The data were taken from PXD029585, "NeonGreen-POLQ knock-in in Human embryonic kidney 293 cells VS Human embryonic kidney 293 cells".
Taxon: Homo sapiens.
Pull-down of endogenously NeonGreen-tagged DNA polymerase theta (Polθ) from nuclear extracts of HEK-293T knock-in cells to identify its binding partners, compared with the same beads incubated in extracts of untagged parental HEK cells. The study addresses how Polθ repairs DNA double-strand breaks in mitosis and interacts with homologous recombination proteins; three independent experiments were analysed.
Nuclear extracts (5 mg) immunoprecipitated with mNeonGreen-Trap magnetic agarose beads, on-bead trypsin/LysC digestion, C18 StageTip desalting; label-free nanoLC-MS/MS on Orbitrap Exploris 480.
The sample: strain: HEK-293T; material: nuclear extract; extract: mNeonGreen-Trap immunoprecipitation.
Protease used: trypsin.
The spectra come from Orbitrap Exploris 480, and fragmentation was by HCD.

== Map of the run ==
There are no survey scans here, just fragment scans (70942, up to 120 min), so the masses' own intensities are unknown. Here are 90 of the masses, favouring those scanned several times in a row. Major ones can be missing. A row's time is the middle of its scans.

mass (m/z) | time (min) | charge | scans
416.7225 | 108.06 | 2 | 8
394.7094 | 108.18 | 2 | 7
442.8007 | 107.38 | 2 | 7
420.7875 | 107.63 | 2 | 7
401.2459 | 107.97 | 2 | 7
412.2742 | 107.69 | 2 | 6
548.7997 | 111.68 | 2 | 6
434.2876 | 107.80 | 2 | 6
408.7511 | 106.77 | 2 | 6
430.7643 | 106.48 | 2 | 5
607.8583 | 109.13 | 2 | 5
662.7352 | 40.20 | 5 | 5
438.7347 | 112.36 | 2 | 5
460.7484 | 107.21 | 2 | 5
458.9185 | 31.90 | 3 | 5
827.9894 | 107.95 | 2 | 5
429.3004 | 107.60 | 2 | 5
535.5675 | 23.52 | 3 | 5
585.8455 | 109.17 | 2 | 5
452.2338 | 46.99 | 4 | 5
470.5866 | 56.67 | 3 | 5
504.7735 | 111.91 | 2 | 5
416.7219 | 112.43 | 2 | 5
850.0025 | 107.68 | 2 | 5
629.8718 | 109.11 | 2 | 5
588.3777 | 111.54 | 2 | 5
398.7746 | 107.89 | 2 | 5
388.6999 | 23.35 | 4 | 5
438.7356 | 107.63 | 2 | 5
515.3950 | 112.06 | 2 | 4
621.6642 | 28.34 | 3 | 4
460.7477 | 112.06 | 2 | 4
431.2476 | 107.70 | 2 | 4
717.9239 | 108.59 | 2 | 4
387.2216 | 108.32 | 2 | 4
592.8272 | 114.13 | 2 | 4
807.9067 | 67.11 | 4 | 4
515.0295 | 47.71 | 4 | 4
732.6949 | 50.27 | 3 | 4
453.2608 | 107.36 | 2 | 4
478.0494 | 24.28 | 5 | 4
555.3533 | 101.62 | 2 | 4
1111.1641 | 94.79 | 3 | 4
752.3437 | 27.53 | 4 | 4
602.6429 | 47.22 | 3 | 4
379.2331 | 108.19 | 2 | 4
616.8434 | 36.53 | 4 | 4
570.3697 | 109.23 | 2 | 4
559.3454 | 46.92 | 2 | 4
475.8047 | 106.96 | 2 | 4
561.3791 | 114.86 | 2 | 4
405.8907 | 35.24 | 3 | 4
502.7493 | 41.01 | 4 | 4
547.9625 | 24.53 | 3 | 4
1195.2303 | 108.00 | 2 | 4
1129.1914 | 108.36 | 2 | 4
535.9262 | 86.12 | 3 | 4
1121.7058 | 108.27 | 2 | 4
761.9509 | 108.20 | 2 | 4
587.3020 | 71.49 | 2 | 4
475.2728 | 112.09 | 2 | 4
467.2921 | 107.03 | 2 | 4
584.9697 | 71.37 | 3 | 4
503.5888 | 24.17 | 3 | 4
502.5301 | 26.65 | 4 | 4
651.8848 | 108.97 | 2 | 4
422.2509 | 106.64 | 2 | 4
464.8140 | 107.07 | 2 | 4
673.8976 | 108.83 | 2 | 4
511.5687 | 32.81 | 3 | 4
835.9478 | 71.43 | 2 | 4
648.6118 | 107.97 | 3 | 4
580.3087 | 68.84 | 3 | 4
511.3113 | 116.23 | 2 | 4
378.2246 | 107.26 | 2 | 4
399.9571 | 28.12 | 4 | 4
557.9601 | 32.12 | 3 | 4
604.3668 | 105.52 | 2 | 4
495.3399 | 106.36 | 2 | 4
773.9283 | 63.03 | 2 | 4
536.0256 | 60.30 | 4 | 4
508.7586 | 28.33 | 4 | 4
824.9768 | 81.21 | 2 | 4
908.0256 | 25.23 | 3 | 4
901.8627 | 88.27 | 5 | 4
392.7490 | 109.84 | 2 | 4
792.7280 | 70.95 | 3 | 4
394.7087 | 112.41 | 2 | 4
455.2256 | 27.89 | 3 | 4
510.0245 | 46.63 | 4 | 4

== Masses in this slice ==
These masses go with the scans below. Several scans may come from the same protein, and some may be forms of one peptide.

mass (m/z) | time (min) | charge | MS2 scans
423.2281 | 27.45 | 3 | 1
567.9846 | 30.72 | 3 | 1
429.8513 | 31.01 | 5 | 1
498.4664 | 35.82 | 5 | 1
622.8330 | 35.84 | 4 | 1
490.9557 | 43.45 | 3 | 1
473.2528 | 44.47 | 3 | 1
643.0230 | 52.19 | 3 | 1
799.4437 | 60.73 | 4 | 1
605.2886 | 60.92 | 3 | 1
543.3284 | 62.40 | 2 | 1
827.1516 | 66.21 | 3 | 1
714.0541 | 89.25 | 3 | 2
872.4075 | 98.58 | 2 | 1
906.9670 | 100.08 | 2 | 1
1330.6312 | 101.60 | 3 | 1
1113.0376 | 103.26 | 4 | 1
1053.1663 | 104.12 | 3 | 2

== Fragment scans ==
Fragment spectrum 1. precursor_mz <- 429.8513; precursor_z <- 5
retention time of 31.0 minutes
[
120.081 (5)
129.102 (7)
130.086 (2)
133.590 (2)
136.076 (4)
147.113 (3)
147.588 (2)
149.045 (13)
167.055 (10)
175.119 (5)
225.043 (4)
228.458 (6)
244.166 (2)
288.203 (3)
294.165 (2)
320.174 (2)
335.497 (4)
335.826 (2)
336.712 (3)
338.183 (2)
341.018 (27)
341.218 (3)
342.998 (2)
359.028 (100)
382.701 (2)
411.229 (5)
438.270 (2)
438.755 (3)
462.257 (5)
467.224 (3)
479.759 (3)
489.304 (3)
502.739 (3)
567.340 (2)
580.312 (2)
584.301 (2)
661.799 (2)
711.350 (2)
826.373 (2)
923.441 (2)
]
Peak labels: 175.12 y1 +R | 411.23 y7 2+ | 479.76 y8 2+ +H | 320.17 y8 3+ | 438.76 b7 2+
Shortlist:
1) RLLEVHQLVVHAGRQPHR - possible, 60%
Protein: Zinc finger protein 574 (ZNF574, Q6ZN55), if the peptide is right
Looks chimeric with: RHPTYHPDMIEYR (4+), giving 294.17 b2 | 338.18 y2 | 467.22 y3 | 580.31 y4 | 711.35 y5 | 826.37 y6

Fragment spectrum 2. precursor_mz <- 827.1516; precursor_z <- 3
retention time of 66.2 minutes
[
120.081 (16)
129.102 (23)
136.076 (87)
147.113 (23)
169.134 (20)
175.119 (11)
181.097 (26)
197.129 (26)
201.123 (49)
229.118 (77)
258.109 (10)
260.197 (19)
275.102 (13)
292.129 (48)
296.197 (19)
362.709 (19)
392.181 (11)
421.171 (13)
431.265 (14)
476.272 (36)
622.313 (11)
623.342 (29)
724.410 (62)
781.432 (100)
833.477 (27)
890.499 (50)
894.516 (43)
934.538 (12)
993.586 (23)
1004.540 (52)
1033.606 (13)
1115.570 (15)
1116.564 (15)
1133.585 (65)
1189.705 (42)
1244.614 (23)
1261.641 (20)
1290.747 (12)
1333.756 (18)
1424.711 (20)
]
Peak labels: 175.12 y1 +R | 724.41 y7 | 362.71 y7 2+ | 781.43 y8 +G | 894.52 y9 +L | 993.59 y10 +V | 1189.71 y12 +PV | 1333.76 y14 +GS | 934.54 b10 | 1033.61 b11 +V | 1290.75 b14 +LGS | 296.20 internal PVV
Shortlist:
1) ATPTKAPAPVVLGSPVVLGPPVGQAR - probable, 90%
Protein: Zinc finger protein 574 (ZNF574, Q6ZN55)

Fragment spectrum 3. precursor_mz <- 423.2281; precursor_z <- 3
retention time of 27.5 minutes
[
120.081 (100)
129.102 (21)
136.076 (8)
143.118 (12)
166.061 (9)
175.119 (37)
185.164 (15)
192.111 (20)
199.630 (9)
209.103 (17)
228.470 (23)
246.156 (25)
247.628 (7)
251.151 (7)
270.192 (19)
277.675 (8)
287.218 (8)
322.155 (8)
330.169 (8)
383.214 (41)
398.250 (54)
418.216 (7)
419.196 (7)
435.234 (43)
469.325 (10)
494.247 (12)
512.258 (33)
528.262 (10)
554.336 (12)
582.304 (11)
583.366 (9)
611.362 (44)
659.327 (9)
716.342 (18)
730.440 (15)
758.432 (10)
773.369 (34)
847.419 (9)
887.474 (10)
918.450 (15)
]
Peak labels: 175.12 y1 +R | 435.23 y3 +PY | 582.30 y4 +F | 847.42 y6 +QH | 918.45 y7 +A | 528.26 y8 2+ +H | 185.16 a2 | 120.08 imm. F | 136.08 imm. Y
Shortlist:
1) LVHAQHFPYR - confident, 99%
Protein: Zinc finger protein 574 (ZNF574, Q6ZN55)

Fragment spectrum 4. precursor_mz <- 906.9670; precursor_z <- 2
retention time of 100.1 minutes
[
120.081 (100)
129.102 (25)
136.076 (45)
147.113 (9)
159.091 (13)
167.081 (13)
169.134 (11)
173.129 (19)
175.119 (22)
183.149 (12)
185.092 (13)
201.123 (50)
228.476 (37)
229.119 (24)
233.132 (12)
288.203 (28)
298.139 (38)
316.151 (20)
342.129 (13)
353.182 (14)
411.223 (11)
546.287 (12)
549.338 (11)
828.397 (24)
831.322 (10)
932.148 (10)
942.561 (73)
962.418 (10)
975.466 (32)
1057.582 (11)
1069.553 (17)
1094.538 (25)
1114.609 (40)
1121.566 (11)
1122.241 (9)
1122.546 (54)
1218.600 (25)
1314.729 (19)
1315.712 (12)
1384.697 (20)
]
Peak labels: 147.11 y1 +K | 549.34 y5 | 1069.55 y9 | 1384.70 y12 +SEV | 229.12 b2 +DI | 316.15 b3 +S | 129.10 y1-H2O | 298.14 b3-H2O | 411.22 b4-H2O | 201.12 a2 | 120.08 imm. F
Shortlist:
1) DISISEVNQMFFLAAK - probable, 90%
Protein: Phosphatidylinositol N-acetylglucosaminyltransferase subunit P (PIGP, P57054)
Looks chimeric with: RQWVEEFFPSVSLGDPTLETLLR (3+), giving 175.12 y1 | 288.20 y2 | 828.40 b6 | 942.56 y8 | 975.47 b7 | 1114.61 y10 | 1122.55 b8 | 1314.73 y12

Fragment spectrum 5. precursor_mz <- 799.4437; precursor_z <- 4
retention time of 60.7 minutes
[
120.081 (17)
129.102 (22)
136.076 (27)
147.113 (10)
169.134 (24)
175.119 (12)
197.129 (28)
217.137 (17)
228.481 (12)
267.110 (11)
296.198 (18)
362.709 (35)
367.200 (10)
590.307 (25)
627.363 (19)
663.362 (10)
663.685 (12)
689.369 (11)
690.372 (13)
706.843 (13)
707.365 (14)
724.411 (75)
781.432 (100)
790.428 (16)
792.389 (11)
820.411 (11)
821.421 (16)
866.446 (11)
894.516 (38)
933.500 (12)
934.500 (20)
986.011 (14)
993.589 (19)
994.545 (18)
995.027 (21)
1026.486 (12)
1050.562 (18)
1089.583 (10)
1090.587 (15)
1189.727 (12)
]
Against scan 2, this peptide measures about 715.31 Da heavier. The peaks in common include scan 2's y1, y7, y7 2+, y8, y9 and y10.
Peak labels: 175.12 y1 +R | 627.36 y6 | 724.41 y7 +P | 362.71 y7 2+ | 781.43 y8 +G | 894.52 y9 +L | 993.59 y10 +V | 707.37 y14 2+ | 690.37 b6-NH3 | 790.43 b7-H2O | 995.03 b19-NH3 2+ | 169.13 internal PV-CO | 197.13 internal PV | 296.20 internal PVV
Shortlist:
1) QTHLRATPTKAPAPVVLGS(ph)PVVLGPPVGQAR - possible, 55%
2) QTHLRAT(ph)PTKAPAPVVLGSPVVLGPPVGQAR - unlikely, 25%
Protein: Zinc finger protein 574 (ZNF574, Q6ZN55), if the peptide is right

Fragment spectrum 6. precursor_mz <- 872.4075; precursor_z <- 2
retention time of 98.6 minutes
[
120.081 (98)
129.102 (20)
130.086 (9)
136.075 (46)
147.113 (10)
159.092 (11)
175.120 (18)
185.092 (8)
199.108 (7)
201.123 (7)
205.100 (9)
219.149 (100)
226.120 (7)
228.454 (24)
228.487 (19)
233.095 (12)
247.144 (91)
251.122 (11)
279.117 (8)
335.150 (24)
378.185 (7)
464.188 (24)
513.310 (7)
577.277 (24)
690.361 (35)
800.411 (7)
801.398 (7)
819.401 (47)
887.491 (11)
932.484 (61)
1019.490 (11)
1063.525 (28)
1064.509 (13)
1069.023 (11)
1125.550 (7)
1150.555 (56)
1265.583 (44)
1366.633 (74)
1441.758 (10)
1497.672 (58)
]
Peak labels: 175.12 y1 +R | 335.15 y3 +CG | 464.19 y4 +E | 577.28 y5 +L | 690.36 y6 +L | 819.40 y7 +E | 932.48 y8 +L | 1063.53 y9 +M | 1150.56 y10 +S | 1265.58 y11 +D | 1366.63 y12 +T | 1497.67 y13 +M | 247.14 b2 +VF | 378.19 b3 +M | 801.40 y7-H2O | 219.15 a2 | 205.10 internal MT-CO | 233.10 internal MT | 251.12 internal FM-CO | 279.12 internal FM | 120.08 imm. F
Shortlist:
1) VFMTDSMLELLECGR - confident, 99%
Protein: Unconventional myosin-XIX (MYO19, Q96H55)

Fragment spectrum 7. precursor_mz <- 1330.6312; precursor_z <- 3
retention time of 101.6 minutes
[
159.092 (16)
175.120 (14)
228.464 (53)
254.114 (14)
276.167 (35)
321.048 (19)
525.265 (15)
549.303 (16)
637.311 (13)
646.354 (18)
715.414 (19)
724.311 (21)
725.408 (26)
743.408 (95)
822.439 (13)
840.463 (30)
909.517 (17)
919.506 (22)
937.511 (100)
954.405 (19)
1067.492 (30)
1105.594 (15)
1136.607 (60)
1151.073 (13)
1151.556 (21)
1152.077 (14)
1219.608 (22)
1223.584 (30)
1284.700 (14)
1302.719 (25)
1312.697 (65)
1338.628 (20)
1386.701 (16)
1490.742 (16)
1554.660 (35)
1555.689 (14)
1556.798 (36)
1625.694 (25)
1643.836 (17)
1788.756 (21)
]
Peak labels: 175.12 y1 +R | 276.17 y2 +T | 724.31 y6 | 954.41 y8 +TE | 1067.49 y9 +L | 1223.58 y11 +GV | 1338.63 y12 +D | 1554.66 y14 +SE | 1625.69 y15 +A | 1788.76 y16 +Y | 637.31 b12 2+ | 1386.70 b13 +L | 1556.80 b15 +AV | 1643.84 b16 +S | 822.44 b16 2+ | 159.09 imm. W
Shortlist:
1) LTEGMSGREIAQLAVSWQATAYASEDGVLTEAMMDTR as its M+1 isotope - probable, 90%
Protein: ATPase family AAA domain-containing protein 3A (ATAD3A, Q9NVI7)

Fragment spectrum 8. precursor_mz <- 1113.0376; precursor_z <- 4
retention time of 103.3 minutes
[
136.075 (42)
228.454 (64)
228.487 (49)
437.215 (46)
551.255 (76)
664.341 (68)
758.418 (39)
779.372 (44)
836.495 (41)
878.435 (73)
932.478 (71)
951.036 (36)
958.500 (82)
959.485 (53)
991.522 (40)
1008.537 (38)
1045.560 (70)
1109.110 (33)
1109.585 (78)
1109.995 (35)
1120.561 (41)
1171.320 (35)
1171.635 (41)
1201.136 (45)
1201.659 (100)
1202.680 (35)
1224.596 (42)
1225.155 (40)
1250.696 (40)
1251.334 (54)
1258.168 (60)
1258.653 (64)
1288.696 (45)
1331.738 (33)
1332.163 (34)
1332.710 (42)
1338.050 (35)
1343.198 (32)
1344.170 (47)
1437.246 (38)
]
Peak labels: none
Shortlist: unknown

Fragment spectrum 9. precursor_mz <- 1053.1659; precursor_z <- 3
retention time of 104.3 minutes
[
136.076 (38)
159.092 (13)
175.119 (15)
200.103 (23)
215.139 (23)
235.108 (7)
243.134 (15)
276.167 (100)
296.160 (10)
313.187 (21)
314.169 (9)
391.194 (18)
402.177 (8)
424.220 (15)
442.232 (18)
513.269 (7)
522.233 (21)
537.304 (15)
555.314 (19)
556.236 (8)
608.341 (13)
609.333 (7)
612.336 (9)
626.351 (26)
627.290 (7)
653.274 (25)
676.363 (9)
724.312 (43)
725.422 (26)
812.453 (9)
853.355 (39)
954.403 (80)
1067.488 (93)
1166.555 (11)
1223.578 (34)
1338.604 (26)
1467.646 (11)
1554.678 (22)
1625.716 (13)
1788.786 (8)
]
Peak labels: 175.12 y1 +R | 276.17 y2 +T | 391.19 y3 +D | 522.23 y4 +M | 653.27 y5 +M | 724.31 y6 +A | 853.36 y7 +E | 954.40 y8 +T | 1067.49 y9 +L | 1166.56 y10 +V | 1223.58 y11 +G | 1338.60 y12 +D | 1467.65 y13 +E | 1554.68 y14 +S | 1625.72 y15 +A | 1788.79 y16 +Y | 243.13 b2 +EI | 314.17 b3 +A | 442.23 b4 +Q | 555.31 b5 +L | 626.35 b6 +A | 725.42 b7 +V | 812.45 b8 +S | 296.16 b3-H2O | 424.22 b4-H2O | 537.30 b5-H2O | 608.34 b6-H2O | 215.14 a2 | 200.10 internal AQ | 235.11 internal AY | 313.19 internal IAQ | 402.18 internal SWQ | 136.08 imm. Y | 159.09 imm. W
Shortlist:
1) EIAQLAVSWQATAYASEDGVLTEAMMDTR - confident, 99%
Protein: ATPase family AAA domain-containing protein 3A (ATAD3A, Q9NVI7)

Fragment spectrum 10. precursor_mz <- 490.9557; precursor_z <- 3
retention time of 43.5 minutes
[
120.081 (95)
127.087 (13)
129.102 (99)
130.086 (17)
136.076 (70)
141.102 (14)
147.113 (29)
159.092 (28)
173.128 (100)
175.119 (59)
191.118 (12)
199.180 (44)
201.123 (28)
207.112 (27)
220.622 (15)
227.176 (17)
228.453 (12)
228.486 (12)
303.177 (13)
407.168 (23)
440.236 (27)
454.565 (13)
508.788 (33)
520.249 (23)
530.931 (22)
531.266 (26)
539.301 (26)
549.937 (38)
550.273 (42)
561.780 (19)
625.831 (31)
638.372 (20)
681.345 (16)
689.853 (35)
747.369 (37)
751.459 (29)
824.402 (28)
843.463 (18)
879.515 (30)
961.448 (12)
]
Peak labels: 175.12 y1 +R | 303.18 y3 +AG | 440.24 y4 +H | 220.62 y4 2+ | 539.30 y5 +V | 638.37 y6 +V | 751.46 y7 +L | 879.52 y8 +Q | 508.79 y9 2+ +H | 227.18 b2 +LL | 199.18 a2
Shortlist:
1) LLEVHQLVVHAGR - confident, 99%
Protein: Zinc finger protein 574 (ZNF574, Q6ZN55)

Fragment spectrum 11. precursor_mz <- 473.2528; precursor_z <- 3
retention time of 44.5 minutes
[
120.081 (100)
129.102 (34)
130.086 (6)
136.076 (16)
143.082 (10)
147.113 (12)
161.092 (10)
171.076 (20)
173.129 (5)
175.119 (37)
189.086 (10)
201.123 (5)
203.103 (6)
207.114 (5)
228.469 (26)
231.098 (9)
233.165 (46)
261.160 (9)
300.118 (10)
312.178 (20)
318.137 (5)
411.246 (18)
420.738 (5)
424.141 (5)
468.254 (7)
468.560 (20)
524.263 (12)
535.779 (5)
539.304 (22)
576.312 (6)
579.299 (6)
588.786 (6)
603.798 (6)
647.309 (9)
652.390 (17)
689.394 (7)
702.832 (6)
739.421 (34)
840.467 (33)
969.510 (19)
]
Peak labels: 175.12 y1 +R | 312.18 y2 +H | 411.25 y3 +V | 539.30 y4 +Q | 652.39 y5 +L | 739.42 y6 +S | 840.47 y7 +T | 420.74 y7 2+ | 969.51 y8 +E | 535.78 y9 2+ +T | 579.30 y10 2+ +S | 261.16 b2 +LF | 233.17 a2 | 161.09 internal ST-CO | 171.08 internal ST-H2O | 173.13 internal SL-CO | 189.09 internal ST | 201.12 internal SL | 203.10 internal TE-CO | 231.10 internal TE | 120.08 imm. F
Shortlist:
1) LFSTETSLQVHR - confident, 99%
Protein: Zinc finger protein 574 (ZNF574, Q6ZN55)

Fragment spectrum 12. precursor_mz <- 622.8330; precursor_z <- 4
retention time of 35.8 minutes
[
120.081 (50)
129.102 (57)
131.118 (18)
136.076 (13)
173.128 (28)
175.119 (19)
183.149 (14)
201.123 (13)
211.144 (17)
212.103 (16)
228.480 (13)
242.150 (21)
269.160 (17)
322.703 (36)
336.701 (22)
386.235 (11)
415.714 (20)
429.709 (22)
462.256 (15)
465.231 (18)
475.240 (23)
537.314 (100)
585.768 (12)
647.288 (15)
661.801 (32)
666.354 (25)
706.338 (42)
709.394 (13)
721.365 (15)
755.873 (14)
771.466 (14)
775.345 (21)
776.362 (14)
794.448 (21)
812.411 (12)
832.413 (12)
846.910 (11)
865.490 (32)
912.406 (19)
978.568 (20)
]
Peak labels: 175.12 y1 +R | 537.31 y5 | 269.16 y5 2+ | 666.35 y6 +E | 794.45 y7 +K | 865.49 y8 +A | 978.57 y9 +L | 709.39 y14 2+ | 242.15 b2 +LQ | 721.37 b7 | 429.71 b8 2+ +H | 465.23 b9 2+ +A | 706.34 b15 2+ | 755.87 b16 2+ +V | 812.41 b17 2+ +L | 212.10 internal GPG
Shortlist:
1) LQAHEAAHAAAGPGEVLAKEPPAPR - confident, 99%
Protein: Zinc finger protein 574 (ZNF574, Q6ZN55)

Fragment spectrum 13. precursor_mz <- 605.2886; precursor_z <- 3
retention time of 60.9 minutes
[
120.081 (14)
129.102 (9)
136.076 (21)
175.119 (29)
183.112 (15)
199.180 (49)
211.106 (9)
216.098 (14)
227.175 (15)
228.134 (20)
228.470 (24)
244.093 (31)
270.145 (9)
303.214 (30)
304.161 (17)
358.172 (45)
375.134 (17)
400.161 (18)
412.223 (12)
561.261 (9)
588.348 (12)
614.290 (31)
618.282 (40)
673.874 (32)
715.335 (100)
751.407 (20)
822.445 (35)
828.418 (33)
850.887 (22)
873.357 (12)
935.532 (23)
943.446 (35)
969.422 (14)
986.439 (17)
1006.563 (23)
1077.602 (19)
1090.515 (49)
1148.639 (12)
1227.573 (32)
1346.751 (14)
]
Peak labels: 175.12 y1 +R | 304.16 y2 +E | 561.26 y4 +QE | 618.28 y5 +G | 715.34 y6 +P | 358.17 y6 2+ | 828.42 y7 +L | 943.45 y8 +D | 1090.52 y9 +F | 1227.57 y10 +H | 614.29 y10 2+ | 850.89 y14 2+ | 228.13 b2 +IN | 986.44 b8 | 211.11 b2-NH3 | 216.10 internal NE-CO | 244.09 internal NE | 375.13 internal NEM | 400.16 internal HFD | 120.08 imm. F
Shortlist:
1) INEMVHFDLPGQEER - confident, 99%
Protein: ATPase family AAA domain-containing protein 3A (ATAD3A, Q9NVI7)

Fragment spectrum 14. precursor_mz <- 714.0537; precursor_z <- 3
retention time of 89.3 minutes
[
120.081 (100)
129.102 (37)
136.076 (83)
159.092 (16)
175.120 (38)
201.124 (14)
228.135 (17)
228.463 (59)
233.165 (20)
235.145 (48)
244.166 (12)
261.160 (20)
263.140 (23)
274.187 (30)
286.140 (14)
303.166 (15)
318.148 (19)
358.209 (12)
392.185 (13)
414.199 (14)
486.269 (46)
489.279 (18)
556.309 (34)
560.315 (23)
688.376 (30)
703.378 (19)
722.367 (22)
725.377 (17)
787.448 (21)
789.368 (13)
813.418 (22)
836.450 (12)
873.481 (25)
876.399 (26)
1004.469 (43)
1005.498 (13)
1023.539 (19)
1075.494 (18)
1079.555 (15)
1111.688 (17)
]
Peak labels: 244.17 y2 +PK | 358.21 y3 +N | 556.31 y5 +PT | 703.38 y6 +F | 873.48 y8 +GL | 813.42 b7 | 1023.54 b9 +PL | 129.10 y1-H2O | 120.08 imm. F
Shortlist:
1) LLQQSQDPLLMGLFPTNPK - probable, 90%
Protein: Unconventional myosin-XIX (MYO19, Q96H55)
Looks chimeric with: YVELFLNSTAGASGGAYEHR (3+), giving 175.12 y1 | 263.14 b2 | 392.19 b3 | 789.37 y7 | 876.40 y8 | 1075.49 y11

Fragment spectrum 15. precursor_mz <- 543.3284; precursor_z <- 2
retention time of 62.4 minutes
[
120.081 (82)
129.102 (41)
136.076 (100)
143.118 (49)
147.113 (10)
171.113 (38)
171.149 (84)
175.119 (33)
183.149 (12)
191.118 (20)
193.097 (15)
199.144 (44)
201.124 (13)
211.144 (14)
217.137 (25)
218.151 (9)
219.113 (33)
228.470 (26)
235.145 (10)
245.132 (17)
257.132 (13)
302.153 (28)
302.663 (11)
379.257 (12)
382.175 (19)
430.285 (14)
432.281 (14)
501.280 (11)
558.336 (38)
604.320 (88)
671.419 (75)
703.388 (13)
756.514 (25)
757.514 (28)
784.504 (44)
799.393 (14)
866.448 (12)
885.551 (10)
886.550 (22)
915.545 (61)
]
Peak labels: 175.12 y1 +R | 558.34 y5 | 671.42 y6 +I | 784.50 y7 +L | 915.55 y8 +M | 171.11 b2 +AV | 302.15 b3 +M | 143.12 a2
Shortlist:
1) AVMLIQAAIR - confident, 99%
Protein: Unconventional myosin-XIX (MYO19, Q96H55)

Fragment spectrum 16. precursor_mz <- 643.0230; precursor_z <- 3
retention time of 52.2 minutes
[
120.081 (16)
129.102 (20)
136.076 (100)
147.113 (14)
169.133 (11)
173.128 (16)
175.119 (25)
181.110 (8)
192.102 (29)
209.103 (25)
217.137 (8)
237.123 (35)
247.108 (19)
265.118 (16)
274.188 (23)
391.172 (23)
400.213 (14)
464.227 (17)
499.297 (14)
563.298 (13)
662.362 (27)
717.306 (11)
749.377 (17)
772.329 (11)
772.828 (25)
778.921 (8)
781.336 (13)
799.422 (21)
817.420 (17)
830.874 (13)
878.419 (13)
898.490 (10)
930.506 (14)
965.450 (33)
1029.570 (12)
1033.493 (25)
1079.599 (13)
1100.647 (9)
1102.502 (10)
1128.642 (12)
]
Peak labels: 175.12 y1 +R | 274.19 y2 +V | 499.30 y5 +AGP | 662.36 y6 +Y | 799.42 y7 +H | 400.21 y7 2+ | 898.49 y8 +V | 817.42 b7 | 930.51 b8 +I | 1029.57 b9 +V | 1128.64 b10 +V | 778.92 b14 2+ | 173.13 a2 | 1100.65 a10 | 120.08 imm. F | 136.08 imm. Y
Shortlist:
1) LSREPSFIVVHYAGPVR - confident, 99%
Protein: Unconventional myosin-XIX (MYO19, Q96H55)
Looks chimeric with: YTVQDESHSEWVSCVR (3+), giving 265.12 b2 | 464.23 y4 | 563.30 y5 | 749.38 y6 | 878.42 y7 | 965.45 y8

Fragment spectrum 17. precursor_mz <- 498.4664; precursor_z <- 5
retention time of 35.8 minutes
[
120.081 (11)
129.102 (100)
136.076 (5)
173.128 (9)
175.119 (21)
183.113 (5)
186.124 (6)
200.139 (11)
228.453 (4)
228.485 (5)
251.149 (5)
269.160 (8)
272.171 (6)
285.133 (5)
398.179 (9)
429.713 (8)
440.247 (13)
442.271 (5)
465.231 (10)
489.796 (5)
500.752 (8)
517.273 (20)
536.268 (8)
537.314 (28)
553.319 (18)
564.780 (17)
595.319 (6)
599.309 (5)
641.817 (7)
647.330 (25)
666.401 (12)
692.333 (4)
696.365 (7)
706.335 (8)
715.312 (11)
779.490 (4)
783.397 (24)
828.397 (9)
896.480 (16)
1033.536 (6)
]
Same neutral mass as scan 12, at another charge and at about the same time. The peaks in common include that scan's b8 2+, b9 2+, b15 2+, y1, y5 and y5 2+.
Peak labels: 175.12 y1 +R | 272.17 y2 +P | 537.31 y5 +PPA | 269.16 y5 2+ | 429.71 b8 2+ | 465.23 b9 2+ +A | 500.75 b10 2+ +A | 536.27 b11 2+ +A | 564.78 b12 2+ +G | 641.82 b14 2+ +PG | 706.34 b15 2+ +E
Shortlist:
1) LQAHEAAHAAAGPGEVLAKEPPAPR - probable, 90%
Protein: Zinc finger protein 574 (ZNF574, Q6ZN55)
Looks chimeric with: HFSQGSALILHQR (3+), giving 285.13 b2 | 553.32 y4 | 666.40 y5 | 715.31 b7 | 779.49 y6 | 828.40 b8

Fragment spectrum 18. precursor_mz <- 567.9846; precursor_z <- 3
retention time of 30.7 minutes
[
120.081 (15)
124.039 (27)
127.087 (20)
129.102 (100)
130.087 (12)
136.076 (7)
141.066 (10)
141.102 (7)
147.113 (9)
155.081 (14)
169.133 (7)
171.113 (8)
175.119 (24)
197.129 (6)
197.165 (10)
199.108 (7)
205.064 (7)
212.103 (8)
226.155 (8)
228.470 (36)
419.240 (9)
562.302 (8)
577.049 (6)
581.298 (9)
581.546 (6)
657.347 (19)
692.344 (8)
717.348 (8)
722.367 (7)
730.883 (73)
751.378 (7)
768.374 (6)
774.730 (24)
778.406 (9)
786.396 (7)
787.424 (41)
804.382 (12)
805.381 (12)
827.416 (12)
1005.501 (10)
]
Peak labels: 175.12 y1 +R | 657.35 y11 2+ | 730.88 y12 2+ +F | 787.42 y13 2+ +L | 722.37 y12-NH3 2+ | 778.41 y13-H2O 2+ | 562.30 parent-NH3 3+ | 120.08 imm. F
Shortlist:
1) KLFSTETSLQVHRR - probable, 90%
Protein: Zinc finger protein 574 (ZNF574, Q6ZN55)

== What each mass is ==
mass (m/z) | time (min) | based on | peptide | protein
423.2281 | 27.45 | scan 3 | LVHAQHFPYR | ZNF574
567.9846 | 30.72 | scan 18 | KLFSTETSLQVHRR | ZNF574
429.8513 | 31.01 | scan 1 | RLLEVHQLVVHAGRQPHR (uncertain) | ZNF574, if the peptide is right
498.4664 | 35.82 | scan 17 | LQAHEAAHAAAGPGEVLAKEPPAPR | ZNF574
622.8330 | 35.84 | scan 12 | LQAHEAAHAAAGPGEVLAKEPPAPR | ZNF574
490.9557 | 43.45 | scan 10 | LLEVHQLVVHAGR | ZNF574
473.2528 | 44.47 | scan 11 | LFSTETSLQVHR | ZNF574
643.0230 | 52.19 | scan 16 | LSREPSFIVVHYAGPVR | MYO19
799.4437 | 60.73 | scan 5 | QTHLRATPTKAPAPVVLGS(ph)PVVLGPPVGQAR (uncertain) | ZNF574, if the peptide is right
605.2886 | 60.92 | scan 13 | INEMVHFDLPGQEER | ATAD3A
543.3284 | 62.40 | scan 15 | AVMLIQAAIR | MYO19
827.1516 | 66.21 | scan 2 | ATPTKAPAPVVLGSPVVLGPPVGQAR | ZNF574
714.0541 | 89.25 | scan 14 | LLQQSQDPLLMGLFPTNPK | MYO19
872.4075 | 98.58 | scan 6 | VFMTDSMLELLECGR | MYO19
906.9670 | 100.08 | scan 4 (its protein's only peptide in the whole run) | DISISEVNQMFFLAAK | PIGP (rests on one peptide)
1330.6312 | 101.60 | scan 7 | LTEGMSGREIAQLAVSWQATAYASEDGVLTEAMMDTR as its M+1 isotope | ATAD3A
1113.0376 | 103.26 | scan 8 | not assigned | -
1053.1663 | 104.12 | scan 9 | EIAQLAVSWQATAYASEDGVLTEAMMDTR | ATAD3A

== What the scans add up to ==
- Scans 2, 3, 10, 11, 12, 17 and 18: 6 peptides of Zinc finger protein 574 (ZNF574, Q6ZN55). These scans cover residues 151-176, 571-580, 621-633, 682-706 and 745-758 of its 896 residues. Scans 1 and 5 may belong here too.
- Scans 6, 14, 15 and 16: 4 peptides of Unconventional myosin-XIX (MYO19, Q96H55). These scans cover residues 521-537, 558-576, 743-757 and 786-795 of its 970 residues.
- Scans 7, 9 and 13: 3 peptides of ATPase family AAA domain-containing protein 3A (ATAD3A, Q9NVI7). These scans cover residues 467-481 and 521-557 of its 586 residues.